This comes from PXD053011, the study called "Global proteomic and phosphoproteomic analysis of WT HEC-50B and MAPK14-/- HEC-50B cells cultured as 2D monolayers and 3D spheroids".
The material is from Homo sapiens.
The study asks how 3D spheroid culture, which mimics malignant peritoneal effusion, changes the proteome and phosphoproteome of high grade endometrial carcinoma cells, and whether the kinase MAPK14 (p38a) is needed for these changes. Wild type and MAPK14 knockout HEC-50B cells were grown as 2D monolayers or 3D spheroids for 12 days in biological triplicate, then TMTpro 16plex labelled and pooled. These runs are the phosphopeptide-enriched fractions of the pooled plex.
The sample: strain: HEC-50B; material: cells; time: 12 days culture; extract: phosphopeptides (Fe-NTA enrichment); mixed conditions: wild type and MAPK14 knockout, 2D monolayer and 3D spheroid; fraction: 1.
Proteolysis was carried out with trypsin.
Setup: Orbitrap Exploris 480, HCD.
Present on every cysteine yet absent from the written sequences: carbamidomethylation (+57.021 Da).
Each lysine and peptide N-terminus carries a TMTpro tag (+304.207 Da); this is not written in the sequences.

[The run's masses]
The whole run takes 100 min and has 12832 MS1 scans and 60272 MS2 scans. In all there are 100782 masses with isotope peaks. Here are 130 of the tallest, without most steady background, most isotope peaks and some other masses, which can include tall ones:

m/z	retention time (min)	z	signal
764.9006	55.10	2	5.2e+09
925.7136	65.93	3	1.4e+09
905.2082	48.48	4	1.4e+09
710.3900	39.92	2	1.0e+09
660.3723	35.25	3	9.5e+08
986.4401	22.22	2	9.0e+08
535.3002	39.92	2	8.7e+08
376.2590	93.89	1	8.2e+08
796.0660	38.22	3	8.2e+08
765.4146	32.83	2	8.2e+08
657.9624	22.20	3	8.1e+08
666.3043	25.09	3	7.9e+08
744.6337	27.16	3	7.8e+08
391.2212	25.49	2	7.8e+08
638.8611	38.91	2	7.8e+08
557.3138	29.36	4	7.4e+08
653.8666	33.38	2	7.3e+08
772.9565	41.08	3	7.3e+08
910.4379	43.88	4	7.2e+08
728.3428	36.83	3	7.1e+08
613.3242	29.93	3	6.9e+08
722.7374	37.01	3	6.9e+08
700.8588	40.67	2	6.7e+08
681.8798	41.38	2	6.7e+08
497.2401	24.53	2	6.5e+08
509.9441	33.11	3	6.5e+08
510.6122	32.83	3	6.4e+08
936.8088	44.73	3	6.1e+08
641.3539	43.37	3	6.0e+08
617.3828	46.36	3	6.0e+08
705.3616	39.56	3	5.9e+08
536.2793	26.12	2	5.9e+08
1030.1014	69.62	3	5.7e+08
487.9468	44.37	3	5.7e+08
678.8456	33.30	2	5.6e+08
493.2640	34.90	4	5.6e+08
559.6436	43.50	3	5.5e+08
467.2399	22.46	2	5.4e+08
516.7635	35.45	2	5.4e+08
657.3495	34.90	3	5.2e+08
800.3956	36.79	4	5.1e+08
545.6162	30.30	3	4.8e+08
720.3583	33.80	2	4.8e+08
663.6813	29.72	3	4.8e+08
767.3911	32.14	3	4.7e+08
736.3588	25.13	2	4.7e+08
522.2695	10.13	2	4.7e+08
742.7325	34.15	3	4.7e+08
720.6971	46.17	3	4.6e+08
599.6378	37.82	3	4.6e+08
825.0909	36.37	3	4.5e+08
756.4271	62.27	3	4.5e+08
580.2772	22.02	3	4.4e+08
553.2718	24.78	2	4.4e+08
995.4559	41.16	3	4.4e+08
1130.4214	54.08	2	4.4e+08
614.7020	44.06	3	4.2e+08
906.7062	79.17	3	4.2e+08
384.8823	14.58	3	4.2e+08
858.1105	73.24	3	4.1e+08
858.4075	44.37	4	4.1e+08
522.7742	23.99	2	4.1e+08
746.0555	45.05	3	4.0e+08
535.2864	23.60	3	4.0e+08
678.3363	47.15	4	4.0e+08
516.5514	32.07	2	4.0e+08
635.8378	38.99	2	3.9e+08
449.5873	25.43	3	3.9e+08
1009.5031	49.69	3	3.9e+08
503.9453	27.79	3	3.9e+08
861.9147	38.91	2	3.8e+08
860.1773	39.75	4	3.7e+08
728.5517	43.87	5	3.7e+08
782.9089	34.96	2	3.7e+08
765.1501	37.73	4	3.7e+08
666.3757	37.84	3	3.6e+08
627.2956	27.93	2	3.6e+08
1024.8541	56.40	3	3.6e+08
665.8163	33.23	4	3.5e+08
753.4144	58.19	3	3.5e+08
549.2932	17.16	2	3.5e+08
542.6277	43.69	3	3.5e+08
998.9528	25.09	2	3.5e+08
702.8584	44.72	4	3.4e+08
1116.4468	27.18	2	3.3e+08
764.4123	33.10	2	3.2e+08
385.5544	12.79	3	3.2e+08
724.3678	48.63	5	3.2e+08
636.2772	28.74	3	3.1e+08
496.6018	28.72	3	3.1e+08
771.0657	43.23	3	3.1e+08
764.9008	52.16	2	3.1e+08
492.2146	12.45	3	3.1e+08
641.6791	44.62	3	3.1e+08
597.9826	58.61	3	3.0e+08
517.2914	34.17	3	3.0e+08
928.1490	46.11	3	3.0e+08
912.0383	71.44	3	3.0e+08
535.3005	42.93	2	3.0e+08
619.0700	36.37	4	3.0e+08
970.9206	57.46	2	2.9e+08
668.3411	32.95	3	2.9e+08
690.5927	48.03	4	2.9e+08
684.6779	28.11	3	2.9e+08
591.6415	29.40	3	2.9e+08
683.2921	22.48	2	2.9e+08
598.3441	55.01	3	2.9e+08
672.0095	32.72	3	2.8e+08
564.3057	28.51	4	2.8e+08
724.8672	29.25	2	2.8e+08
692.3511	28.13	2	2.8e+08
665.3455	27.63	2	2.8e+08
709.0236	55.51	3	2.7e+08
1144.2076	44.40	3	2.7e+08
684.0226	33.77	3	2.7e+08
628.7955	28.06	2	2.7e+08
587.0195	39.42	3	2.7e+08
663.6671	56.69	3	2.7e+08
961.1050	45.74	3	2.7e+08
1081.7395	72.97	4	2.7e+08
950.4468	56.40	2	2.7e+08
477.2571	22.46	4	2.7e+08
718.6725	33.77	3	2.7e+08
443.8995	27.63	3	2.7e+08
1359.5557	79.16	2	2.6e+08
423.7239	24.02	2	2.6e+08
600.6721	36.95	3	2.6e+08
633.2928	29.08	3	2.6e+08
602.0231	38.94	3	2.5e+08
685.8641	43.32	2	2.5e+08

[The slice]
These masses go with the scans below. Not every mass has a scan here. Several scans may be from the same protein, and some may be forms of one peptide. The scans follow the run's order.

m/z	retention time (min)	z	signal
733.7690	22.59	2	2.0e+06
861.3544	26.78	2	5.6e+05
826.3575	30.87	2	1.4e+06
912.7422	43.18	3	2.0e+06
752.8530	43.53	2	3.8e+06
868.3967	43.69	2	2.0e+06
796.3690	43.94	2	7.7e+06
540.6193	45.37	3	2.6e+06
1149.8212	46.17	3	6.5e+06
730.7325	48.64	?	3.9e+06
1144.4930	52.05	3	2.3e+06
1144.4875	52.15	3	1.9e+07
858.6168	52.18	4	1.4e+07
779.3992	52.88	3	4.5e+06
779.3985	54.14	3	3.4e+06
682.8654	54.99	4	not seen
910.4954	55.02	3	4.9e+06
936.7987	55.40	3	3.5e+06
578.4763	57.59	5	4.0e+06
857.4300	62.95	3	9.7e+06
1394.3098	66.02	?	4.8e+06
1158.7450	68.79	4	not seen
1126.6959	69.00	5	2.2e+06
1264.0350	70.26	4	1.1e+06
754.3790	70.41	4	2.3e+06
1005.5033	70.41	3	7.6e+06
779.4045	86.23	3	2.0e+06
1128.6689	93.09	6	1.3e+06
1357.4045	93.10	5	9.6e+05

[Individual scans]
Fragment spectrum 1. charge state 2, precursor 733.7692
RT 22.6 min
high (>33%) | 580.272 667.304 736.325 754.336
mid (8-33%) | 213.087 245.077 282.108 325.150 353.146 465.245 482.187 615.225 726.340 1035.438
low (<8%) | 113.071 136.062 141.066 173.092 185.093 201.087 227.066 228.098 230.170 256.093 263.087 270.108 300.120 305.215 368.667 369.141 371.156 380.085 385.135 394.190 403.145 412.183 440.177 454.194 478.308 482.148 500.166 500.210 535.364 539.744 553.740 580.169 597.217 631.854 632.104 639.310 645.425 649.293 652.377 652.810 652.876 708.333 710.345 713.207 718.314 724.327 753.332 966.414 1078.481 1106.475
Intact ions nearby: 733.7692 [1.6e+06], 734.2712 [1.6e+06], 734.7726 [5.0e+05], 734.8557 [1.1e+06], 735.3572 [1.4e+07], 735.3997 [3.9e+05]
Match: CDSSPDS[Phospho]AED 0.99
Fragment annotation: 754.336 [b_4], 667.304 [b_3], 580.272 [b_2], 736.325 [b_4-H2O], 282.108 [SPD-H2O internal], 726.340 [a_4], 245.077 [y_2-H2O], 615.225 [y_6-H3PO4], 1035.438 [b_7-H3PO4], 213.087 [PD internal], 465.245 [b_1], 966.414 [b_6], 649.293 [b_3-H2O], 380.085 [PDS[Phospho] internal], 639.310 [a_3], 1106.475 [b_8-H3PO4], 185.093 [SP internal], 201.087 [AE internal], 305.215 [intact tag], 403.145 [y_4-H3PO4], 263.087 [y_2], 173.092 [AE-CO internal], 300.120 [SPD internal], 713.207 [y_6]

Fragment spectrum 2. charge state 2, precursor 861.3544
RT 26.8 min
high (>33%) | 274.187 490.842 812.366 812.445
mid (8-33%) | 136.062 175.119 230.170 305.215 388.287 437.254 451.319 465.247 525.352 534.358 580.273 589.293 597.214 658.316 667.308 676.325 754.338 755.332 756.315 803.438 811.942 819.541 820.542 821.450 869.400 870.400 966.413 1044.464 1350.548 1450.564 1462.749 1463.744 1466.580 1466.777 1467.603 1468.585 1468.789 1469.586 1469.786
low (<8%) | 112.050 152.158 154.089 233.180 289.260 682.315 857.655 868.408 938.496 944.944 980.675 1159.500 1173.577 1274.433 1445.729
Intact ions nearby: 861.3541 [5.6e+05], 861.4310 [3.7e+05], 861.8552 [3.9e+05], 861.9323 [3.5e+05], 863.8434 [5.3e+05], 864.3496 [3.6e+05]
Compared with scan 1, the neutral mass is about 255.17 Da heavier. The peaks in common include scan 1's b_1, b_2, b_3, b_4 and b_6.
Match: CDSSPDS[Phospho]AEDVR 0.99
Fragment annotation: 274.187 [y_2], 812.366 [prec-H3PO4++], 580.273 [b_2], 175.119 [y_1], 754.338 [b_4], 1350.548 [b_10-H3PO4], 658.316 [y_6-H3PO4], 1044.464 [y_10-H3PO4], 305.215 [intact tag], 870.400 [y_8-H3PO4], 589.293 [y_5], 966.413 [b_6], 667.308 [b_3], 465.247 [b_1], 437.254 [a_1], 1159.500 [y_11-H3PO4]

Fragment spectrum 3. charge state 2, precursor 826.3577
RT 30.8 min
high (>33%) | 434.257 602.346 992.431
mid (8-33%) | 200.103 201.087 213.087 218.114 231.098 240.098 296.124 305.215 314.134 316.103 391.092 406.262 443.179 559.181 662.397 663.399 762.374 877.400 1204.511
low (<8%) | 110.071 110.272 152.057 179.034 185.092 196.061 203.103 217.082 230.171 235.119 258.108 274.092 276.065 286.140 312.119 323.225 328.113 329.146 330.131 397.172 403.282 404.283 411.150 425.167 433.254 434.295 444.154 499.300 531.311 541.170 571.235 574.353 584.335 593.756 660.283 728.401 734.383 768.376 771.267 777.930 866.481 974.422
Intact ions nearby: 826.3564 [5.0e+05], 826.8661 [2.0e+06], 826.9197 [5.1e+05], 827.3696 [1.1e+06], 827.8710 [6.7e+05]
Match: EPACDDPDTEQA 0.99
Fragment annotation: 434.257 [b_1], 992.431 [b_6], 602.346 [b_3], 200.103 [y_2-H2O], 201.087 [y_2-NH3], 296.124 [PDT-H2O internal], 559.181 [PACDD internal], 213.087 [DP internal], 877.400 [b_5], 314.134 [PDT internal], 391.092 [CDD internal], 218.114 [y_2], 240.098 [EQ-H2O internal], 1204.511 [b_8], 406.262 [a_1], 762.374 [b_4], 231.098 [TE internal], 443.179 [PDTE internal], 305.215 [intact tag], 185.092 [DP-CO internal], 734.383 [a_4], 574.353 [a_3], 974.422 [b_6-H2O], 203.103 [TE-CO internal], 531.311 [b_2], 444.154 [PACD internal], 328.113 [DDP internal], 660.283 [y_6], 571.235 [PDTEQ internal], 330.131 [y_3-NH3], 217.082 [DT internal], 584.335 [b_3-H2O], 258.108 [EQ internal], 276.065 [CD internal], 329.146 [y_3-H2O]

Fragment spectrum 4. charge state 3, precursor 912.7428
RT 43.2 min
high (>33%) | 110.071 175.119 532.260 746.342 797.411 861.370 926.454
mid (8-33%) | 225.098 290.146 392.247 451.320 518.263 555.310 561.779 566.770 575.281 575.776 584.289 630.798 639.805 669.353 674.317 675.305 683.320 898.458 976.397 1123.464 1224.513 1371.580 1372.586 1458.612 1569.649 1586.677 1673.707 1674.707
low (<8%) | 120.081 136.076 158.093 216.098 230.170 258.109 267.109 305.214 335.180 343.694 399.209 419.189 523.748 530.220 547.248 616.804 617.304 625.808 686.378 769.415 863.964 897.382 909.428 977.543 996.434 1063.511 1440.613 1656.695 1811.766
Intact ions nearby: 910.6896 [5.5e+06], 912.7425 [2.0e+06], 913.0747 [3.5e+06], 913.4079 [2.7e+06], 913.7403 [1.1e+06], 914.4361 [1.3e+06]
Match: SYNQEHSQSFTFDDAQQEDR 0.99
Fragment annotation: 110.071 [Imm-H], 926.454 [b_5], 746.342 [y_6], 861.370 [y_7], 175.119 [y_1], 532.260 [b_6++], 797.411 [b_4], 1224.513 [y_10], 669.353 [b_3], 1458.612 [y_12], 1123.464 [y_9], 575.776 [b_7++], 1674.707 [y_14 M+1], 555.310 [b_2], 976.397 [y_8], 1673.707 [y_14], 392.247 [b_1], 1372.586 [y_11 M+1], 1371.580 [y_11], 674.317 [b_9-H2O++], 898.458 [a_5], 566.770 [b_7-H2O++], 290.146 [y_2], 683.320 [b_9++], 639.805 [b_8++], 1569.649 [y_13-NH3], 1586.677 [y_13], 225.098 [HS internal], 630.798 [b_8-H2O++], 675.305 [y_5], 769.415 [a_4], 305.214 [intact tag], 136.076 [Imm-Y], 1063.511 [b_6], 419.189 [y_3], 267.109 [EH internal], 523.748 [b_6-NH3++], 216.098 [SQ internal], 909.428 [b_5-NH3], 158.093 [y_1-NH3], 120.081 [Imm-F], 547.248 [y_4], 1440.613 [y_12-H2O], 530.220 [y_4-NH3], 258.109 [QE internal]

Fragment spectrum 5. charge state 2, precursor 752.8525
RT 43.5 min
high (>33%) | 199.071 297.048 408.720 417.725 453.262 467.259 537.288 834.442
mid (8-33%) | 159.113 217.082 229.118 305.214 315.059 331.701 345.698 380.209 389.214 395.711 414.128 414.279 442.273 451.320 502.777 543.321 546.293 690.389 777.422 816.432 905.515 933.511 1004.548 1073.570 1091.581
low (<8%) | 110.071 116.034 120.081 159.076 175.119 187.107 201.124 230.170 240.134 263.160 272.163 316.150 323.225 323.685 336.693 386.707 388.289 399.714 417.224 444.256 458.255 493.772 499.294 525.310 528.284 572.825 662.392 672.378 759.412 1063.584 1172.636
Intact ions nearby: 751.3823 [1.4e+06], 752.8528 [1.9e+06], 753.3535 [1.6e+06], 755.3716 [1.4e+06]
Match: HTFSGVASVES[Phospho] 0.99
Fragment annotation: 417.725 [b_5++], 537.288 [b_8-H2O++], 408.720 [b_5-H2O++], 467.259 [b_6++], 834.442 [b_5], 297.048 [y_2-H2O], 933.511 [b_6], 502.777 [b_7++], 442.273 [b_1], 315.059 [y_2], 1073.570 [b_8-H2O], 1004.548 [b_7], 543.321 [b_2], 905.515 [a_6], 690.389 [b_3], 777.422 [b_4], 217.082 [y_2-H3PO4], 414.279 [a_1], 159.113 [SV-CO internal], 305.214 [intact tag], 546.293 [b_8++], 816.432 [b_5-H2O], 229.118 [VE internal], 1091.581 [b_8], 414.128 [y_3], 662.392 [a_3], 120.081 [Imm-F], 316.150 [y_3-H3PO4], 187.107 [SV internal], 110.071 [Imm-H], 672.378 [b_3-H2O], 525.310 [b_2-H2O], 458.255 [b_6-H2O++], 759.412 [b_4-H2O], 201.124 [VE-CO internal], 493.772 [b_7-H2O++], 1063.584 [a_8], 1172.636 [b_9-H2O], 159.076 [AS internal]

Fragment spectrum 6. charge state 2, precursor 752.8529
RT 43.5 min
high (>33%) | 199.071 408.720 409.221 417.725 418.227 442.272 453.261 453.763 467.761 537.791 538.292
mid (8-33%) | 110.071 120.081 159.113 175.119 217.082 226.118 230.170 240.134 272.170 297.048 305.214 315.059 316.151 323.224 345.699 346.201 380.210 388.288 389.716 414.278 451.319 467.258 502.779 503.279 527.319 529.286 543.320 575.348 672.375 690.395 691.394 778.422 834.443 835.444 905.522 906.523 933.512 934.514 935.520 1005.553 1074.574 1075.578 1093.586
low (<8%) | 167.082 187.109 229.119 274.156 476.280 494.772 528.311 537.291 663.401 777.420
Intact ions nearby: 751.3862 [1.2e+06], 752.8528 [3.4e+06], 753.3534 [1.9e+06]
The same precursor as scan 5 and at about the same time. A modification may sit on another residue here, which would move the fragments between the two sites. Shared peaks include scan 5's b_2, b_3, b_4, b_5, b_5++, b_6, b_6++ and b_7++.
Match: HTFSGVAS[Phospho]VES 0.75; else HTFSGVASVES[Phospho] 0.25
Positional isomers that this scan does not fully resolve.
Fragment annotation, taking the likeliest candidate: 417.725 [b_5++], 408.720 [b_5-H2O++], 442.272 [b_1], 834.443 [b_5], 305.214 [intact tag], 110.071 [Imm-H], 543.320 [b_2], 217.082 [y_2-H2O], 933.512 [b_6], 120.081 [Imm-F], 467.258 [b_6++], 690.395 [b_3], 502.779 [b_7++], 414.278 [a_1], 672.375 [b_3-H2O], 905.522 [a_6], 316.151 [y_3-H2O], 537.291 [b_8-H3PO4++], 777.420 [b_4]

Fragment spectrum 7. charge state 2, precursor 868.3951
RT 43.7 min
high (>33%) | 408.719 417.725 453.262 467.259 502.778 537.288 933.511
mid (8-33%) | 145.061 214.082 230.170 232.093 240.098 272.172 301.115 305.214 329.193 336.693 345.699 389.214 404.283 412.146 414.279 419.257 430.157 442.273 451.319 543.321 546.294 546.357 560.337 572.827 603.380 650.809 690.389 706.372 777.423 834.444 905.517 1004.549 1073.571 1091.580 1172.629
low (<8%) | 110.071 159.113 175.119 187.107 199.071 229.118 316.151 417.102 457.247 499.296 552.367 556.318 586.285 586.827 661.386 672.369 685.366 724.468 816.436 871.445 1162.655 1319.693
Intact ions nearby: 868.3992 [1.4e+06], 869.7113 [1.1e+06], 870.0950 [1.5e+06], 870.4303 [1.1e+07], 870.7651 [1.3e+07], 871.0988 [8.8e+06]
Relative to scan 5, the neutral mass is about 231.09 Da heavier. Shared peaks include scan 5's b_3, b_4, b_5, b_6, b_7, b_7++, b_8 and b_8++.
Match: HTFSGVASVESSS[Phospho]G 0.75; else HTFSGVASVESS[Phospho]SG 0.15; else HTFSGVASVES[Phospho]SSG 0.05
Positional isomers that this scan does not fully resolve.
Fragment annotation, taking the likeliest candidate: 537.288 [b_8-H2O++], 502.778 [b_7++], 933.511 [b_6], 1004.549 [b_7], 834.444 [b_5], 442.273 [b_1], 145.061 [y_2-H3PO4], 905.517 [a_6], 543.321 [b_2], 546.294 [b_8++], 1073.571 [b_8-H2O], 690.389 [b_3], 1091.580 [b_8], 232.093 [y_3-H3PO4], 777.423 [b_4], 305.214 [intact tag], 1172.629 [b_9-H2O], 414.279 [a_1], 316.151 [SVE internal], 586.827 [b_9-H2O++], 816.436 [b_5-H2O], 110.071 [Imm-H], 417.102 [y_4], 1319.693 [b_10], 159.113 [SV-CO internal], 229.118 [VE internal], 187.107 [SV internal]

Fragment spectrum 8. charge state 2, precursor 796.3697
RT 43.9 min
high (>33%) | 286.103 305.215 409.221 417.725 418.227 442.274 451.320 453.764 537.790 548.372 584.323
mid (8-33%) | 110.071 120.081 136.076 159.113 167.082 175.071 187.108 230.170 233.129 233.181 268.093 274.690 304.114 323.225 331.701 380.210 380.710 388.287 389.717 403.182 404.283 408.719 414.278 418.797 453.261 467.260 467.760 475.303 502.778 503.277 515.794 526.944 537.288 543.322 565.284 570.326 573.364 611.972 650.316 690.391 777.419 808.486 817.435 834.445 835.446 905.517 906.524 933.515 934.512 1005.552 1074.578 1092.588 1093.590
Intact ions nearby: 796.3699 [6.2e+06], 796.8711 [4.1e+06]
Match: HTFSGVAS[Phospho]VESS 0.50; else HTFSGVASVES[Phospho]S 0.45; else HTFSGVASVESS[Phospho] 0.05
Positional isomers that this scan does not fully resolve.
Fragment annotation, taking the likeliest candidate: 305.215 [intact tag], 442.274 [b_1], 175.071 [y_2-H2O], 543.322 [b_2], 467.260 [b_6++], 537.288 [b_8-H3PO4++], 304.114 [y_3-H2O], 933.515 [b_6], 690.391 [b_3], 834.445 [b_5], 110.071 [Imm-H], 777.419 [b_4], 414.278 [a_1], 403.182 [y_4-H2O], 906.524 [a_6 M+1], 120.081 [Imm-F], 905.517 [a_6], 502.778 [b_7++]

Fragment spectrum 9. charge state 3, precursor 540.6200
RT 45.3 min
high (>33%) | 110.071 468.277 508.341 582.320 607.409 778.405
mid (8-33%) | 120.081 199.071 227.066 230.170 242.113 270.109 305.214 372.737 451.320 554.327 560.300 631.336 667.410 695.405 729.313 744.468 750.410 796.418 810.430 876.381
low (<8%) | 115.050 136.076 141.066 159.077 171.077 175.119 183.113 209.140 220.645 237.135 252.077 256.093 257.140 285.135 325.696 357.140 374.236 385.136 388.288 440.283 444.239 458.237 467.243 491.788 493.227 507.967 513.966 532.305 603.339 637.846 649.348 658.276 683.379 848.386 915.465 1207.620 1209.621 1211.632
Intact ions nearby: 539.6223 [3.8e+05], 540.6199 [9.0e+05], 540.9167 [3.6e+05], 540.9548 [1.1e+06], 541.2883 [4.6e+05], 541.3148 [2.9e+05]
Match: S[Phospho]GEAFHVGK 0.99
Fragment annotation: 110.071 [Imm-H], 508.341 [y_2], 778.405 [b_5-H3PO4], 607.409 [y_3], 631.336 [b_4-H3PO4], 120.081 [Imm-F], 810.430 [prec++], 560.300 [b_3-H3PO4], 305.214 [intact tag], 729.313 [b_4], 876.381 [b_5], 451.320 [y_1], 372.737 [y_4++], 744.468 [y_4], 209.140 [HV-CO internal], 458.237 [b_6-H3PO4++], 658.276 [b_3], 237.135 [HV internal], 848.386 [a_5], 915.465 [b_6-H3PO4], 285.135 [FH internal], 257.140 [FH-CO internal]

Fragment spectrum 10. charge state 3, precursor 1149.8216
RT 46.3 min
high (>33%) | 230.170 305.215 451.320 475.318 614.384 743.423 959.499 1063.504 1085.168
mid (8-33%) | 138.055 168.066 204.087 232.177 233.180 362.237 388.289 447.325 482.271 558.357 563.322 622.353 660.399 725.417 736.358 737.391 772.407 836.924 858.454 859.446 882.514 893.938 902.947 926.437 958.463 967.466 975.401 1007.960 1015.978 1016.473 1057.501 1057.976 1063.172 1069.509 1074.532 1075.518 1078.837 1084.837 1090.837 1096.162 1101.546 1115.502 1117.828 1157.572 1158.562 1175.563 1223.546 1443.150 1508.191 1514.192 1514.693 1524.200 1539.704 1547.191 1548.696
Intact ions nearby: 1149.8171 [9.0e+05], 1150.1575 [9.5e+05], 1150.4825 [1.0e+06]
Match: GLM[Oxidation]AGGRPEGQY[Phospho]S[Phospho]EDEDTDTDEYK 0.50; else GLM[Oxidation]AGGRPEGQYS[Phospho]EDEDT[Phospho]DTDEYK 0.20; else GLM[Oxidation]AGGRPEGQY[Phospho]SEDEDT[Phospho]DTDEYK 0.15
Positional isomers that this scan does not fully resolve.
Fragment annotation, taking the likeliest candidate: 451.320 [y_1], 743.423 [y_3], 614.384 [y_2], 305.215 [intact tag], 959.499 [y_5], 475.318 [b_2], 1057.501 [y_6-NH3], 1074.532 [y_6], 858.454 [y_4], 1157.572 [y_7-H2O], 725.417 [y_3-H2O], 362.237 [b_1], 558.357 [b_3-CH4SO], 482.271 [b_7++], 1158.562 [y_7-NH3], 622.353 [b_3], 1175.563 [y_7], 447.325 [a_2]

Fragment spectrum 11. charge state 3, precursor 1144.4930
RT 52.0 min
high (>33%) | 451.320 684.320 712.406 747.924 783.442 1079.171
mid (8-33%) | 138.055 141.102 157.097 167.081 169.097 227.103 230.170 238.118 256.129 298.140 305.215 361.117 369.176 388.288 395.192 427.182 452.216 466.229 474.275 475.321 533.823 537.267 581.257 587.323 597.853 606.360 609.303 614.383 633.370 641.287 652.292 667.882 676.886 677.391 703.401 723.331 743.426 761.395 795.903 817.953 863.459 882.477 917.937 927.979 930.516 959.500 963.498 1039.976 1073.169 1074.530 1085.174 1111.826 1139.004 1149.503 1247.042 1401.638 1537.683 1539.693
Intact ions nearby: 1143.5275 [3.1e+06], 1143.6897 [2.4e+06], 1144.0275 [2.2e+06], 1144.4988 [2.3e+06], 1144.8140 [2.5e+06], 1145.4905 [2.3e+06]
Match: GLMAGGRPEGQYS[Phospho]EDEDT[Phospho]DTDEYK 0.99
Fragment annotation: 451.320 [y_1], 959.500 [y_5], 917.937 [b_15-H3PO4++], 743.426 [y_3], 1039.976 [b_17-H3PO4++], 614.383 [y_2], 305.215 [intact tag], 587.323 [b_9++], 795.903 [b_13-H3PO4++], 1074.530 [y_6], 930.516 [b_7-NH3], 1401.638 [y_9-H3PO4], 606.360 [b_3], 475.321 [b_2], 1111.826 [prec-H3PO4+++], 474.275 [b_7++], 761.395 [b_12++]

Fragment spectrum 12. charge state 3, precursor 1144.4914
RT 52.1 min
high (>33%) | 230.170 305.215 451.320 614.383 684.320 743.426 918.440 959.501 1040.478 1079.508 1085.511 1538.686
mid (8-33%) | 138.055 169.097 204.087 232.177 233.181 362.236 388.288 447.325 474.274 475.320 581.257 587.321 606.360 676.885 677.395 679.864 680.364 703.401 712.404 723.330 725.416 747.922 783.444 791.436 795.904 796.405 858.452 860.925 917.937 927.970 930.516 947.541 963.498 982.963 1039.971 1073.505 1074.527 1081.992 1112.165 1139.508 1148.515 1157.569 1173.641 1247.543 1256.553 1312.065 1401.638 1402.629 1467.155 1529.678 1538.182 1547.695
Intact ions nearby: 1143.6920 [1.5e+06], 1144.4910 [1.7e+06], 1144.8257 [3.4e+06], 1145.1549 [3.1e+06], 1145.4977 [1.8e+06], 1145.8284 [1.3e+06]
The same precursor as scan 11 and at about the same time. Recurring here: that scan's b_3, b_7++, b_9++, y_1, y_2, y_3, y_5 and y_6.
Match: GLMAGGRPEGQYS[Phospho]EDEDT[Phospho]DTDEYK 0.99
Fragment annotation: 451.320 [y_1], 614.383 [y_2], 743.426 [y_3], 918.440 [b_15-H3PO4++ M+1], 959.501 [y_5], 305.215 [intact tag], 475.320 [b_2], 606.360 [b_3], 677.395 [b_4], 362.236 [b_1], 917.937 [b_15-H3PO4++], 858.452 [y_4], 1074.527 [y_6], 587.321 [b_9++], 796.405 [b_13-H3PO4++ M+1], 930.516 [b_7-NH3], 947.541 [b_7], 725.416 [y_3-H2O], 1157.569 [y_7-H3PO4], 474.274 [b_7++], 795.904 [b_13-H3PO4++], 1039.971 [b_17-H3PO4++], 1401.638 [y_9-H3PO4], 680.364 [b_11++ M+1], 679.864 [b_11++], 447.325 [a_2], 1173.641 [b_9], 791.436 [b_6]

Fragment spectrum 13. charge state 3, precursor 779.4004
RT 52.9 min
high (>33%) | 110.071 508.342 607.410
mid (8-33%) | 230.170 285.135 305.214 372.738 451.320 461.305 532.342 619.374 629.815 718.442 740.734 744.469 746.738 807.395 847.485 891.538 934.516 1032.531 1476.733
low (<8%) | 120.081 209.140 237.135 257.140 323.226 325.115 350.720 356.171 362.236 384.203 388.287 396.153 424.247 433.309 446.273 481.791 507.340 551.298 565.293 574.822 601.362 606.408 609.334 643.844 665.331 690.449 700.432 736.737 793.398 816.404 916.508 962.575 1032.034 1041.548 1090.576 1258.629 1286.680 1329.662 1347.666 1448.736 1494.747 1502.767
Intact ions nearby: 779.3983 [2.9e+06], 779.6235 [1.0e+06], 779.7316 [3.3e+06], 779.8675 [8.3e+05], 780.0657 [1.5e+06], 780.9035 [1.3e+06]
Relative to scan 9, this peptide measures about 716.34 Da heavier. The peaks in common include scan 9's y_1, y_2, y_3, y_4 and y_4++.
Match: GVASVESSS[Phospho]GEAFHVGK 0.95
Fragment annotation: 508.342 [y_2], 607.410 [y_3], 110.071 [Imm-H], 847.485 [b_6], 744.469 [y_4], 934.516 [b_7], 372.738 [y_4++], 718.442 [b_5], 619.374 [b_4], 451.320 [y_1], 461.305 [b_2], 532.342 [b_3], 285.135 [FH internal], 746.738 [prec-H3PO4+++], 891.538 [y_5], 305.214 [intact tag], 209.140 [HV-CO internal], 601.362 [b_4-H2O], 237.135 [HV internal], 916.508 [b_7-H2O], 1494.747 [b_13-H3PO4], 362.236 [b_1], 700.432 [b_5-H2O], 120.081 [Imm-F], 1090.576 [b_9-H3PO4], 433.309 [a_2], 816.404 [b_14-H3PO4++], 962.575 [y_6], 257.140 [FH-CO internal], 1347.666 [b_12-H3PO4], 481.791 [y_6++], 690.449 [a_5], 574.822 [y_8++], 609.334 [y_9-H3PO4++], 446.273 [y_5++], 384.203 [FHV internal], 356.171 [AFH internal]

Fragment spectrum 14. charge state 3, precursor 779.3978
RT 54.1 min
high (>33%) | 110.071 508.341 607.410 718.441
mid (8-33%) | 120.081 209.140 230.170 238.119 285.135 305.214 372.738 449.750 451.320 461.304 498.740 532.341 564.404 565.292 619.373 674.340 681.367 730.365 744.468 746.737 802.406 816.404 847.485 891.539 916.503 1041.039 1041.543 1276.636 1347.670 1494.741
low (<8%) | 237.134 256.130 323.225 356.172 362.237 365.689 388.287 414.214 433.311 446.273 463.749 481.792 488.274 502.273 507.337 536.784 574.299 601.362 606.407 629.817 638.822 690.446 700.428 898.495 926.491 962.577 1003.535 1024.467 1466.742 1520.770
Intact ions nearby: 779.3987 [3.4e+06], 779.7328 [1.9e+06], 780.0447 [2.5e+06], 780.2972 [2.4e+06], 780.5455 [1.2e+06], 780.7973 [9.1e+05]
Same precursor as scan 13. A modification may sit on another residue here, which would move the fragments between the two sites. Recurring here: that scan's y_2, y_3, y_4, y_4++, y_5, y_5++, y_6 and y_6++.
Match: GVASVES[Phospho]SSGEAFHVGK 0.60; else GVASVESS[Phospho]SGEAFHVGK 0.30; else GVASVESSS[Phospho]GEAFHVGK 0.10
Positional isomers that this scan does not fully resolve.
Fragment annotation, taking the likeliest candidate: 508.341 [y_2], 110.071 [Imm-H], 607.410 [y_3], 718.441 [b_5], 451.320 [y_1], 744.468 [y_4], 619.373 [b_4], 746.737 [prec-H3PO4+++], 372.738 [y_4++], 532.341 [b_3], 1494.741 [b_13-H3PO4], 816.404 [b_14-H3PO4++], 461.304 [b_2], 1347.670 [b_12-H3PO4], 120.081 [Imm-F], 847.485 [b_6], 1276.636 [b_11-H3PO4], 305.214 [intact tag], 891.539 [y_5], 209.140 [HV-CO internal], 285.135 [FH internal], 916.503 [b_7-H3PO4], 237.134 [HV internal], 700.428 [b_5-H2O], 962.577 [y_6], 1003.535 [b_8-H3PO4], 433.311 [a_2], 481.792 [y_6++], 362.237 [b_1], 446.273 [y_5++], 356.172 [AFH internal], 1520.770 [y_12-H3PO4], 601.362 [b_4-H2O], 690.446 [a_5]

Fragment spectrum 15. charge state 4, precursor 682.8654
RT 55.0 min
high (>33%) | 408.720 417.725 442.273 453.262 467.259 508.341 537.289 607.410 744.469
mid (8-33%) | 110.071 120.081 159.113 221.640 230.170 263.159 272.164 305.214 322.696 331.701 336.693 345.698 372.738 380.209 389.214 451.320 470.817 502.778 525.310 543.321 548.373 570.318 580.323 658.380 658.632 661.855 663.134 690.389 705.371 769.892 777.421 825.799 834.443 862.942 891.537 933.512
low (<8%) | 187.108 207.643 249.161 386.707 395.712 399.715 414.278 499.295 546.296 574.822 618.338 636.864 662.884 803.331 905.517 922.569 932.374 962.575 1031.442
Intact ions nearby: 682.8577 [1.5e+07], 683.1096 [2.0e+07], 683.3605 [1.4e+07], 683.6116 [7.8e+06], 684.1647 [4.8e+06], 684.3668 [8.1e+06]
Relative to scan 13, the neutral mass is about 392.25 Da heavier. Shared peaks include scan 13's y_1, y_2, y_3, y_4, y_4++, y_5, y_6 and y_8++.
Match: HTFSGVASVESSSGEAFHVGK 0.90
Fragment annotation: 508.341 [y_2], 417.725 [b_5++], 607.410 [y_3], 408.720 [b_5-H2O++], 744.469 [y_4], 537.289 [b_8-H2O++], 442.273 [b_1], 467.259 [b_6++], 120.081 [Imm-F], 834.443 [b_5], 543.321 [b_2], 272.164 [b_2++], 451.320 [y_1], 502.778 [b_7++], 110.071 [Imm-H], 769.892 [y_12++], 380.209 [b_4-H2O++], 705.371 [y_11++], 389.214 [b_4++], 345.698 [b_3++], 891.537 [y_5], 690.389 [b_3], 933.512 [b_6], 372.738 [y_4++], 159.113 [SV-CO internal], 263.159 [b_2-H2O++], 525.310 [b_2-H2O], 221.640 [b_1++], 336.693 [b_3-H2O++], 862.942 [y_14++], 661.855 [y_10++], 777.421 [b_4], 305.214 [intact tag], 962.575 [y_6], 546.296 [b_8++], 618.338 [y_9++], 414.278 [a_1], 574.822 [y_8++], 905.517 [a_6], 187.108 [SV internal]

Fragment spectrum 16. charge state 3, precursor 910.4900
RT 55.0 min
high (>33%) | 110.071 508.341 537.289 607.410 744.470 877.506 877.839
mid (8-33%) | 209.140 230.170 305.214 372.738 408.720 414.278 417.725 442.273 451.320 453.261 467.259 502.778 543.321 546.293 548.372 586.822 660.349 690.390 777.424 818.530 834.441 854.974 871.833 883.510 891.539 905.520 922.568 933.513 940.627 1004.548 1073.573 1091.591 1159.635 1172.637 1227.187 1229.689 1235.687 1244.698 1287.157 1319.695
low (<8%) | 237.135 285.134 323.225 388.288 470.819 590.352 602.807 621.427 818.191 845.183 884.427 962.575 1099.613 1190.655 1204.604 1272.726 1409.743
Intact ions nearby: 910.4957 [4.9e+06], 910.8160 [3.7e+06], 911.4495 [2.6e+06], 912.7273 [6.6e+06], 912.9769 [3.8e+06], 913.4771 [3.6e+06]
Match: HTFSGVASVESSSGEAFHVGK isolated at M+1 0.90
Fragment annotation: 508.341 [y_2], 607.410 [y_3], 110.071 [Imm-H], 744.470 [y_4], 537.289 [b_8-H2O++], 451.320 [y_1], 442.273 [b_1], 502.778 [b_7++], 933.513 [b_6], 417.725 [b_5++], 467.259 [b_6++], 372.738 [y_4++], 305.214 [intact tag], 1004.548 [b_7], 586.822 [b_9-H2O++], 543.321 [b_2], 660.349 [b_10++], 891.539 [y_5], 690.390 [b_3], 834.441 [b_5], 546.293 [b_8++], 414.278 [a_1], 1091.591 [b_8], 1319.695 [b_10], 408.720 [b_5-H2O++], 209.140 [HV-CO internal], 1172.637 [b_9-H2O], 777.424 [b_4], 1073.573 [b_8-H2O], 905.520 [a_6], 1190.655 [b_9], 237.135 [HV internal], 962.575 [y_6], 1409.743 [y_11], 285.134 [FH internal]

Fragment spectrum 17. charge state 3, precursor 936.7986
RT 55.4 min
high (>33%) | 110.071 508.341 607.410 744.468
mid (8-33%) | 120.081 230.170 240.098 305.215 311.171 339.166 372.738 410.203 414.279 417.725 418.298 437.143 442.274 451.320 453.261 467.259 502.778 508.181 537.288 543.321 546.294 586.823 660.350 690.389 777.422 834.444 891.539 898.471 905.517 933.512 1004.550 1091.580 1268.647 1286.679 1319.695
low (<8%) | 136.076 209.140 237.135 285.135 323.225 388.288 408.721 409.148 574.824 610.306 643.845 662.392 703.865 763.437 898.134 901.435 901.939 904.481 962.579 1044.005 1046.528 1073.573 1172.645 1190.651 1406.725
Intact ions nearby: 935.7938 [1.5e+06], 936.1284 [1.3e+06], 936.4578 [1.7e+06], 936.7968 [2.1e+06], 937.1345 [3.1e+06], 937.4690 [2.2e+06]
Against scan 15, this peptide measures about 79.94 Da heavier. Shared peaks include scan 15's y_1, y_2, y_3, y_4, y_4++, y_5, y_6 and y_8++.
Match: HTFSGVASVESSS[Phospho]GEAFHVGK 0.55; else HTFSGVASVESS[Phospho]SGEAFHVGK 0.40
Positional isomers that this scan does not fully resolve.
Fragment annotation, taking the likeliest candidate: 508.341 [y_2], 607.410 [y_3], 110.071 [Imm-H], 744.468 [y_4], 537.288 [b_8-H2O++], 442.274 [b_1], 933.512 [b_6], 451.320 [y_1], 502.778 [b_7++], 305.215 [intact tag], 1004.550 [b_7], 372.738 [y_4++], 546.294 [b_8++], 467.259 [b_6++], 417.725 [b_5++], 834.444 [b_5], 543.321 [b_2], 690.389 [b_3], 1319.695 [b_10], 414.279 [a_1], 1091.580 [b_8], 660.350 [b_10++], 586.823 [b_9-H2O++], 891.539 [y_5], 777.422 [b_4], 905.517 [a_6], 120.081 [Imm-F], 408.721 [b_5-H2O++], 1073.573 [b_8-H2O], 962.579 [y_6], 209.140 [HV-CO internal], 1406.725 [b_11], 1190.651 [b_9], 237.135 [HV internal], 1172.645 [b_9-H2O], 703.865 [b_11++], 662.392 [a_3], 285.135 [FH internal], 574.824 [y_8++]

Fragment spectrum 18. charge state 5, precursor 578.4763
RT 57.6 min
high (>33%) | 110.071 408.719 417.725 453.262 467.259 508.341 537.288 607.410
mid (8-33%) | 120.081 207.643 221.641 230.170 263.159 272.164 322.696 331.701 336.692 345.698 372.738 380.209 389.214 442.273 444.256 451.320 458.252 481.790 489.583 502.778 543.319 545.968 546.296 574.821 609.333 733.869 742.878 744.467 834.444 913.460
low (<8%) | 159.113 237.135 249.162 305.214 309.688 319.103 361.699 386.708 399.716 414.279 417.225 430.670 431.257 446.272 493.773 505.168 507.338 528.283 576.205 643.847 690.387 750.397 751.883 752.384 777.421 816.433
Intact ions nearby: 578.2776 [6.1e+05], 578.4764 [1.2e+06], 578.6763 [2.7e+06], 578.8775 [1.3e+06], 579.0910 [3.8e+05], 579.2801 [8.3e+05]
Match: HTFSGVAS[Phospho]VESSS[Phospho]GEAFHVGK 0.40; else HTFSGVASVESS[Phospho]S[Phospho]GEAFHVGK 0.20; else HTFSGVASVES[Phospho]SS[Phospho]GEAFHVGK 0.15; else HTFSGVAS[Phospho]VES[Phospho]SSGEAFHVGK 0.10
Positional isomers that this scan does not fully resolve.
Fragment annotation, taking the likeliest candidate: 508.341 [y_2], 417.725 [b_5++], 110.071 [Imm-H], 537.288 [b_8-H3PO4++], 467.259 [b_6++], 408.719 [b_5-H2O++], 607.410 [y_3], 502.778 [b_7++], 120.081 [Imm-F], 442.273 [b_1], 744.467 [y_4], 451.320 [y_1], 372.738 [y_4++], 272.164 [b_2++], 481.790 [y_6++], 389.214 [b_4++], 834.444 [b_5], 543.319 [b_2], 345.698 [b_3++], 609.333 [y_9-H3PO4++], 221.641 [b_1++], 263.159 [b_2-H2O++], 574.821 [y_8++], 336.692 [b_3-H2O++], 458.252 [b_6-H2O++], 380.209 [b_4-H2O++], 305.214 [intact tag], 690.387 [b_3], 493.773 [b_7-H2O++], 414.279 [a_1], 446.272 [y_5++], 777.421 [b_4], 237.135 [HV internal], 816.433 [b_5-H2O]

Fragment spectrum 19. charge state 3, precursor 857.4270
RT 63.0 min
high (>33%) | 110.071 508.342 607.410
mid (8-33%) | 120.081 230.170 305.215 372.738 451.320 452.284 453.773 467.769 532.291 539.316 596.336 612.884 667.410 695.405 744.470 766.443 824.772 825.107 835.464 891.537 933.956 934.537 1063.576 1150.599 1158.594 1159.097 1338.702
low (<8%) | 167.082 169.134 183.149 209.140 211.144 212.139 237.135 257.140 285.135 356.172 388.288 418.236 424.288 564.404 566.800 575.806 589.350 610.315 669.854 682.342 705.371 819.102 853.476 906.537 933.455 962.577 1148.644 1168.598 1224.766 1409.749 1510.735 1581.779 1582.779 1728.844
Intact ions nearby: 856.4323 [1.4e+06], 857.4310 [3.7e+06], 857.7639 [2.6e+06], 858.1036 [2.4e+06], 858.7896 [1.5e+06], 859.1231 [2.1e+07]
Compared with scan 13, this peptide measures about 234.08 Da heavier. Shared peaks include that scan's y_1, y_2, y_3, y_4, y_4++, y_5 and y_6.
Match: FSGVAS[Phospho]VESSSGEAFHVGK 0.99
Fragment annotation: 508.342 [y_2], 607.410 [y_3], 110.071 [Imm-H], 695.405 [b_4], 744.470 [y_4], 451.320 [y_1], 835.464 [b_6-H3PO4], 825.107 [prec-H3PO4+++ M+1], 452.284 [b_1], 934.537 [b_7-H3PO4], 596.336 [b_3], 766.443 [b_5], 372.738 [y_4++], 1063.576 [b_8-H3PO4], 305.215 [intact tag], 891.537 [y_5], 824.772 [prec-H3PO4+++], 120.081 [Imm-F], 667.410 [a_4], 539.316 [b_2], 1150.599 [b_9-H3PO4], 209.140 [HV-CO internal], 962.577 [y_6], 285.135 [FH internal], 1728.844 [b_15-H3PO4], 237.135 [HV internal], 424.288 [a_1], 1582.779 [b_14-H3PO4 M+1], 1581.779 [b_14-H3PO4], 356.172 [AFH internal], 257.140 [FH-CO internal], 1510.735 [b_13-H3PO4], 1148.644 [y_8], 705.371 [y_11++]

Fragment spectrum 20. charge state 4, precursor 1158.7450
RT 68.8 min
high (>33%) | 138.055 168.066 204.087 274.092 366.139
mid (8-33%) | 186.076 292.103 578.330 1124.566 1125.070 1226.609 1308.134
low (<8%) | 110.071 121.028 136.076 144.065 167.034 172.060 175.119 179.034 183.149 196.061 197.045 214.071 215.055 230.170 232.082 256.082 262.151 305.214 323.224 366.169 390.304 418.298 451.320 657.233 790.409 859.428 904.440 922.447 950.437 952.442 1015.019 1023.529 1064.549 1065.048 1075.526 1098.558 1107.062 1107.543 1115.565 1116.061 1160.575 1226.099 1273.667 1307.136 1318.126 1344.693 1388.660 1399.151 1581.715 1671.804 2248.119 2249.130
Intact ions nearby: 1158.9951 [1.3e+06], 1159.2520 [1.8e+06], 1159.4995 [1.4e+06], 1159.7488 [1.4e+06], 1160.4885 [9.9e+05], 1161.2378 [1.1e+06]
Match: LCPDCPLLAPLNDSR carrying about 2587 Da of N-glycan of unsettled composition 0.90
Fragment annotation: 138.055 [HexNAc fragment oxonium], 204.087 [HexNAc oxonium], 168.066 [HexNAc-2H2O oxonium], 366.139 [HexHexNAc oxonium], 274.092 [NeuAc-H2O oxonium], 186.076 [HexNAc-H2O oxonium], 1125.070 [Y1++ M+1], 292.103 [NeuAc oxonium], 1124.566 [Y1++], 1226.609 [Y2++ M+1], 578.330 [b_2], 790.409 [b_4], 144.065 [HexNAc fragment oxonium], 418.298 [b_1], 262.151 [y_2], 950.437 [b_5], 1226.099 [Y2++], 1307.136 [Y3++], 657.233 [HexHexNAcNeuAc oxonium], 1344.693 [b_9], 2249.130 [Y1 M+1], 1273.667 [b_8], 1160.575 [b_7], 305.214 [intact tag], 175.119 [y_1], 390.304 [a_1], 922.447 [a_5], 2248.119 [Y1]

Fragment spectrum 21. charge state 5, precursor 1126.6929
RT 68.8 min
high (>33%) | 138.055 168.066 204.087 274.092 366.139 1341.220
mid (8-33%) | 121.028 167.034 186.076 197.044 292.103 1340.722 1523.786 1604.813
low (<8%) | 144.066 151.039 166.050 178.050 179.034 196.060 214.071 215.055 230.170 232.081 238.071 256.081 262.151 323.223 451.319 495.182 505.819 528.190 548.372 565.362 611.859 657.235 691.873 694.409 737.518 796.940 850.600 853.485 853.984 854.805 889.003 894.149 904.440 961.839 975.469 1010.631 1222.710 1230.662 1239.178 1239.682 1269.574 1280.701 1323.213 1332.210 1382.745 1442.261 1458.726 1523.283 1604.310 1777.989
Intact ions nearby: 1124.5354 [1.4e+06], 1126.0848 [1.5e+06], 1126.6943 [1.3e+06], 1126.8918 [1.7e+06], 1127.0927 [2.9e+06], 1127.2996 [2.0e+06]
Match: KLCPDCPLLAPLN[Glycan:HexNAc5Hex6NeuAc4]DSR 0.90
Fragment annotation: 204.087 [HexNAc oxonium], 138.055 [HexNAc fragment oxonium], 274.092 [NeuAc-H2O oxonium], 366.139 [HexHexNAc oxonium], 168.066 [HexNAc-2H2O oxonium], 1341.220 [Y1++ M+1], 292.103 [NeuAc oxonium], 186.076 [HexNAc-H2O oxonium], 1340.722 [Y1++], 1604.813 [Y4++ M+1], 657.235 [HexHexNAcNeuAc oxonium], 894.149 [Y1+++], 144.066 [HexNAc fragment oxonium], 1442.261 [Y2++], 1222.710 [b_5], 262.151 [y_2], 1239.682 [Y0++ M+1], 611.859 [b_5++], 1604.310 [Y4++], 961.839 [Y2+++], 691.873 [b_6++], 737.518 [b_1], 1523.283 [Y3++], 853.984 [b_9++ M+1], 796.940 [b_8++], 1010.631 [b_3], 850.600 [b_2], 528.190 [Hex2HexNAc oxonium], 889.003 [b_10++], 853.485 [b_9++], 1239.178 [Y0++], 505.819 [b_3++], 1382.745 [b_6]

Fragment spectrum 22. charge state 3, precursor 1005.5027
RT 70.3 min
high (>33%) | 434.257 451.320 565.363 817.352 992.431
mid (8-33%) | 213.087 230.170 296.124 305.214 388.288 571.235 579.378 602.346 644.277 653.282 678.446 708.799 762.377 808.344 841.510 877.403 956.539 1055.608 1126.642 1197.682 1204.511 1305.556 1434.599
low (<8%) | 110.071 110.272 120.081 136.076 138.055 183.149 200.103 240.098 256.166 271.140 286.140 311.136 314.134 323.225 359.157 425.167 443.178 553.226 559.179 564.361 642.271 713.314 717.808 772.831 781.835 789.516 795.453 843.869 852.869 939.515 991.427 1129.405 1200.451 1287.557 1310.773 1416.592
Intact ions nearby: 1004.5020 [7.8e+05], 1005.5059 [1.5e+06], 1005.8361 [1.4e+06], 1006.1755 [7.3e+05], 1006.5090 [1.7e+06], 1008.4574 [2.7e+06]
Against scan 3, this peptide measures about 1362.79 Da heavier. The peaks in common include scan 3's b_1, b_3, b_4, b_5, b_6 and b_8.
Match: EPACDDPDTEQAALAAVDYINK 0.99
Fragment annotation: 992.431 [b_6], 434.257 [b_1], 565.363 [y_2], 451.320 [y_1], 678.446 [y_3], 956.539 [y_5], 1204.511 [b_8], 841.510 [y_4], 602.346 [b_3], 877.403 [b_5], 1126.642 [y_7], 1434.599 [b_10], 1055.608 [y_6], 296.124 [PDT-H2O internal], 571.235 [PDTEQ internal], 305.214 [intact tag], 1197.682 [y_8], 1305.556 [b_9], 762.377 [b_4], 213.087 [DP internal], 559.179 [PACDD internal], 642.271 [PDTEQA internal], 314.134 [PDT internal], 136.076 [Imm-Y], 200.103 [QA internal], 286.140 [AVD internal], 271.140 [QAA internal], 1310.773 [y_9], 443.178 [PDTE internal], 1416.592 [b_10-H2O], 256.166 [AAL internal], 1287.557 [b_9-H2O], 939.515 [y_5-NH3], 359.157 [TEQ internal]

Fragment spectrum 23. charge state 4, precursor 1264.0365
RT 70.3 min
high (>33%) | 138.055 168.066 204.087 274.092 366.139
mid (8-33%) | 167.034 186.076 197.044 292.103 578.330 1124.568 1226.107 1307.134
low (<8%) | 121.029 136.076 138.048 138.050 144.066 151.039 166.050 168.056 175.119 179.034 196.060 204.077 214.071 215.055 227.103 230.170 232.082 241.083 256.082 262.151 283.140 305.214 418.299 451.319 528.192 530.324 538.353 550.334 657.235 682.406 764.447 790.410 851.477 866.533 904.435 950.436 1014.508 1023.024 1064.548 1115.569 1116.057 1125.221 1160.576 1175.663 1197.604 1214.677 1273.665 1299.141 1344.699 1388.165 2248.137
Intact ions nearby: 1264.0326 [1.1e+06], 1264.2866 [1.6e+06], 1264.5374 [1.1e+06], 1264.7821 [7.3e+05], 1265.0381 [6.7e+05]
Match: LCPDCPLLAPLN[Glycan:HexNAc5Hex6Fuc1NeuAc3]DSR isolated at M+1 0.90
Fragment annotation: 204.087 [HexNAc oxonium], 138.055 [HexNAc fragment oxonium], 274.092 [NeuAc-H2O oxonium], 366.139 [HexHexNAc oxonium], 168.066 [HexNAc-2H2O oxonium], 186.076 [HexNAc-H2O oxonium], 1124.568 [Y1++], 292.103 [NeuAc oxonium], 578.330 [b_2], 1226.107 [Y2++], 1307.134 [Y3++], 790.410 [b_4], 144.066 [HexNAc fragment oxonium], 657.235 [HexHexNAcNeuAc oxonium], 1344.699 [b_9], 418.299 [b_1], 262.151 [y_2], 1388.165 [Y4++], 950.436 [b_5], 1273.665 [b_8], 1197.604 [Y1+Fuc++], 2248.137 [Y1], 1160.576 [b_7], 305.214 [intact tag], 1023.024 [Y0++], 1299.141 [Y2+Fuc++], 528.192 [Hex2HexNAc oxonium], 175.119 [y_1], 550.334 [a_2]

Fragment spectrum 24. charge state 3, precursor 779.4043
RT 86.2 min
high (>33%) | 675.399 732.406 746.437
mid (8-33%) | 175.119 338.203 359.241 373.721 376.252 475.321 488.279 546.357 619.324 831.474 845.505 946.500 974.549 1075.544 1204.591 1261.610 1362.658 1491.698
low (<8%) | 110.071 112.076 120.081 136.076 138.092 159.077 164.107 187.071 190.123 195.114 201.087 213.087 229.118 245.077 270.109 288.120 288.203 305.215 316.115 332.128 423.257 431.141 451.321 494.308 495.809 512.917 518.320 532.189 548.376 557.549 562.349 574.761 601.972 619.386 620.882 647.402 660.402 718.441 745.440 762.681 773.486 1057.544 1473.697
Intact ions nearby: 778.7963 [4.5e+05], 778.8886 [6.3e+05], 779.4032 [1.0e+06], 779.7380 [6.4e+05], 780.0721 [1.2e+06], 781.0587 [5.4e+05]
Match: AVAEAVETGEEDVIMEALR 0.99
Fragment annotation: 746.437 [b_5], 675.399 [b_4], 732.406 [y_6], 845.505 [b_6], 1261.610 [y_11], 546.357 [b_3], 619.324 [y_5], 831.474 [y_7], 475.321 [b_2], 946.500 [y_8], 1075.544 [y_9], 1362.658 [y_12], 974.549 [b_7], 175.119 [y_1], 376.252 [b_1], 359.241 [y_3], 1204.591 [y_10], 1491.698 [y_13], 488.279 [y_4], 187.071 [GE internal], 647.402 [a_4], 229.118 [VE internal], 718.441 [a_5], 288.120 [ETG internal], 159.077 [TG internal], 201.087 [AE internal], 1473.697 [y_13-H2O], 270.109 [ETG-H2O internal], 288.203 [y_2], 1057.544 [y_9-H2O], 431.141 [GEED internal], 245.077 [ED internal], 305.215 [intact tag], 332.128 [MEA internal], 316.115 [GEE internal]

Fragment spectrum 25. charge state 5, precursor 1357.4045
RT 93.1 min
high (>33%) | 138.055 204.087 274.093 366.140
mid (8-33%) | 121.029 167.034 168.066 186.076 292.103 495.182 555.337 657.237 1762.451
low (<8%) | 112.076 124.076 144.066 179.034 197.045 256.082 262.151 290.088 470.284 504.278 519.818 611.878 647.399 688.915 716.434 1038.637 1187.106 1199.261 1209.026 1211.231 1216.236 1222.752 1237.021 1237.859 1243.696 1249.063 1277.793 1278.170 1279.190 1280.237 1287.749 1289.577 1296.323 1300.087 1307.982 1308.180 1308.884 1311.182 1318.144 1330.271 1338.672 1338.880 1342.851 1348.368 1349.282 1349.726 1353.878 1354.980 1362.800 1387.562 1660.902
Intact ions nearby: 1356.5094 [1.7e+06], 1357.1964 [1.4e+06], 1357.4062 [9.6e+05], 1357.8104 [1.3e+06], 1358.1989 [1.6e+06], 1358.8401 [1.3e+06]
Match: VVHAVEVALATFNAESNGSYLQLVEISR with an N-glycan of about 3462 Da, composition not settled 0.90
Fragment annotation: 204.087 [HexNAc oxonium], 274.093 [NeuAc-H2O oxonium], 138.055 [HexNAc fragment oxonium], 366.140 [HexHexNAc oxonium], 168.066 [HexNAc-2H2O oxonium], 292.103 [NeuAc oxonium], 186.076 [HexNAc-H2O oxonium], 555.337 [b_8++], 1762.451 [Y1++], 657.237 [HexHexNAcNeuAc oxonium], 504.278 [y_4], 1222.752 [b_9], 688.915 [b_11-H2O++], 470.284 [b_6++], 611.878 [b_9++], 519.818 [b_7++], 262.151 [y_2], 647.399 [b_10++], 144.066 [HexNAc fragment oxonium], 1660.902 [Y0++], 716.434 [y_6], 1038.637 [b_7]

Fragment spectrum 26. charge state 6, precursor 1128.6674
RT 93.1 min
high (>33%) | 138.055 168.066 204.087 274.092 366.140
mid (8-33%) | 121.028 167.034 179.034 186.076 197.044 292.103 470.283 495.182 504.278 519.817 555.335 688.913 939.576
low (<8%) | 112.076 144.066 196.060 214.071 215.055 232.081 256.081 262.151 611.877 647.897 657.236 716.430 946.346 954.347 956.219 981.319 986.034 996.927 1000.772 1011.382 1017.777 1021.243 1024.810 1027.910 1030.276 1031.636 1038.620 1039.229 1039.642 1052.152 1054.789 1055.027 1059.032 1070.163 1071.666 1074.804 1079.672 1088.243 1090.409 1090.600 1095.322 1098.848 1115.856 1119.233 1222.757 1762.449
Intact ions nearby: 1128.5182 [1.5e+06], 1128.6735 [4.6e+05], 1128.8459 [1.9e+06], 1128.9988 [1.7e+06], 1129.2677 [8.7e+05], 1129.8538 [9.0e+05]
Match: not identified

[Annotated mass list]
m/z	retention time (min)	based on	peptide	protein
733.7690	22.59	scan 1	CDSSPDS[Phospho]AED	AHSG of Bos taurus, a contaminant
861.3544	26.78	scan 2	CDSSPDS[Phospho]AEDVR	AHSG of Bos taurus, a contaminant
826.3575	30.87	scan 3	EPACDDPDTEQA	AHSG of Bos taurus, a contaminant
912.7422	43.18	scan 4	SYNQEHSQSFTFDDAQQEDR	RIC8A
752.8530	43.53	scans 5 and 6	HTFSGVASVES[Phospho]	AHSG of Bos taurus, a contaminant
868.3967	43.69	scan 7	HTFSGVASVESSS[Phospho]G (site uncertain)	AHSG of Bos taurus, a contaminant
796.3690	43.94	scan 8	HTFSGVAS[Phospho]VESS (site uncertain)	AHSG of Bos taurus, a contaminant
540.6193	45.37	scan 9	S[Phospho]GEAFHVGK	AHSG of Bos taurus, a contaminant
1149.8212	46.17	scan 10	GLM[Oxidation]AGGRPEGQY[Phospho]S[Phospho]EDEDTDTDEYK (site uncertain)	RIC8A
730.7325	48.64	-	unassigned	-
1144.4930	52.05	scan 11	GLMAGGRPEGQYS[Phospho]EDEDT[Phospho]DTDEYK	RIC8A
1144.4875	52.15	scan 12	GLMAGGRPEGQYS[Phospho]EDEDT[Phospho]DTDEYK	RIC8A
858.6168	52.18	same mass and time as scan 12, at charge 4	GLMAGGRPEGQYS[Phospho]EDEDT[Phospho]DTDEYK	RIC8A
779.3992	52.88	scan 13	GVASVESSS[Phospho]GEAFHVGK	AHSG of Bos taurus, a contaminant
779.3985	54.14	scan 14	GVASVES[Phospho]SSGEAFHVGK (site uncertain)	AHSG of Bos taurus, a contaminant
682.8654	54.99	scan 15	HTFSGVASVESSSGEAFHVGK	AHSG of Bos taurus, a contaminant
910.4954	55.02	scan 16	HTFSGVASVESSSGEAFHVGK isolated at M+1	AHSG of Bos taurus, a contaminant
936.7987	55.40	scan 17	HTFSGVASVESSS[Phospho]GEAFHVGK (site uncertain)	AHSG of Bos taurus, a contaminant
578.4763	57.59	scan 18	HTFSGVAS[Phospho]VESSS[Phospho]GEAFHVGK (site uncertain)	AHSG of Bos taurus, a contaminant
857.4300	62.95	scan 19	FSGVAS[Phospho]VESSSGEAFHVGK	AHSG of Bos taurus, a contaminant
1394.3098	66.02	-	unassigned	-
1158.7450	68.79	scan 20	LCPDCPLLAPLNDSR with an N-glycan of about 2587 Da, composition not settled	AHSG of Bos taurus, a contaminant
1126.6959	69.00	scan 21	KLCPDCPLLAPLN[Glycan:HexNAc5Hex6NeuAc4]DSR	AHSG of Bos taurus, a contaminant
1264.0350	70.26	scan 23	LCPDCPLLAPLN[Glycan:HexNAc5Hex6Fuc1NeuAc3]DSR isolated at M+1	AHSG of Bos taurus, a contaminant
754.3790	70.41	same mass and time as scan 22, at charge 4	EPACDDPDTEQAALAAVDYINK	AHSG of Bos taurus, a contaminant
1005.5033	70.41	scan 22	EPACDDPDTEQAALAAVDYINK	AHSG of Bos taurus, a contaminant
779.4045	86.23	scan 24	AVAEAVETGEEDVIMEALR	RIC8A
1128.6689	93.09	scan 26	unassigned	-
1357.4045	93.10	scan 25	VVHAVEVALATFNAESNGSYLQLVEISR plus an N-glycan near 3462 Da; its composition is open	AHSG of Bos taurus, a contaminant

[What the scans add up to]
- Scans 1, 2, 3, 5, 6, 7, 8, 9, 13, 14, 15, 16, 17, 18, 19, 20, 21, 22, 23 and 25: 14 peptides of Alpha-2-HS-glycoprotein (AHSG, P12763, Bos taurus), a common contaminant. These scans cover residues 29-50, 132-187 and 313-333 of its 359 residues.
- Scans 4, 10, 11, 12 and 24: 3 peptides of Chaperone Ric-8A (RIC8A, Q9NPQ8). These scans cover residues 5-43 and 424-447 of its 531 residues.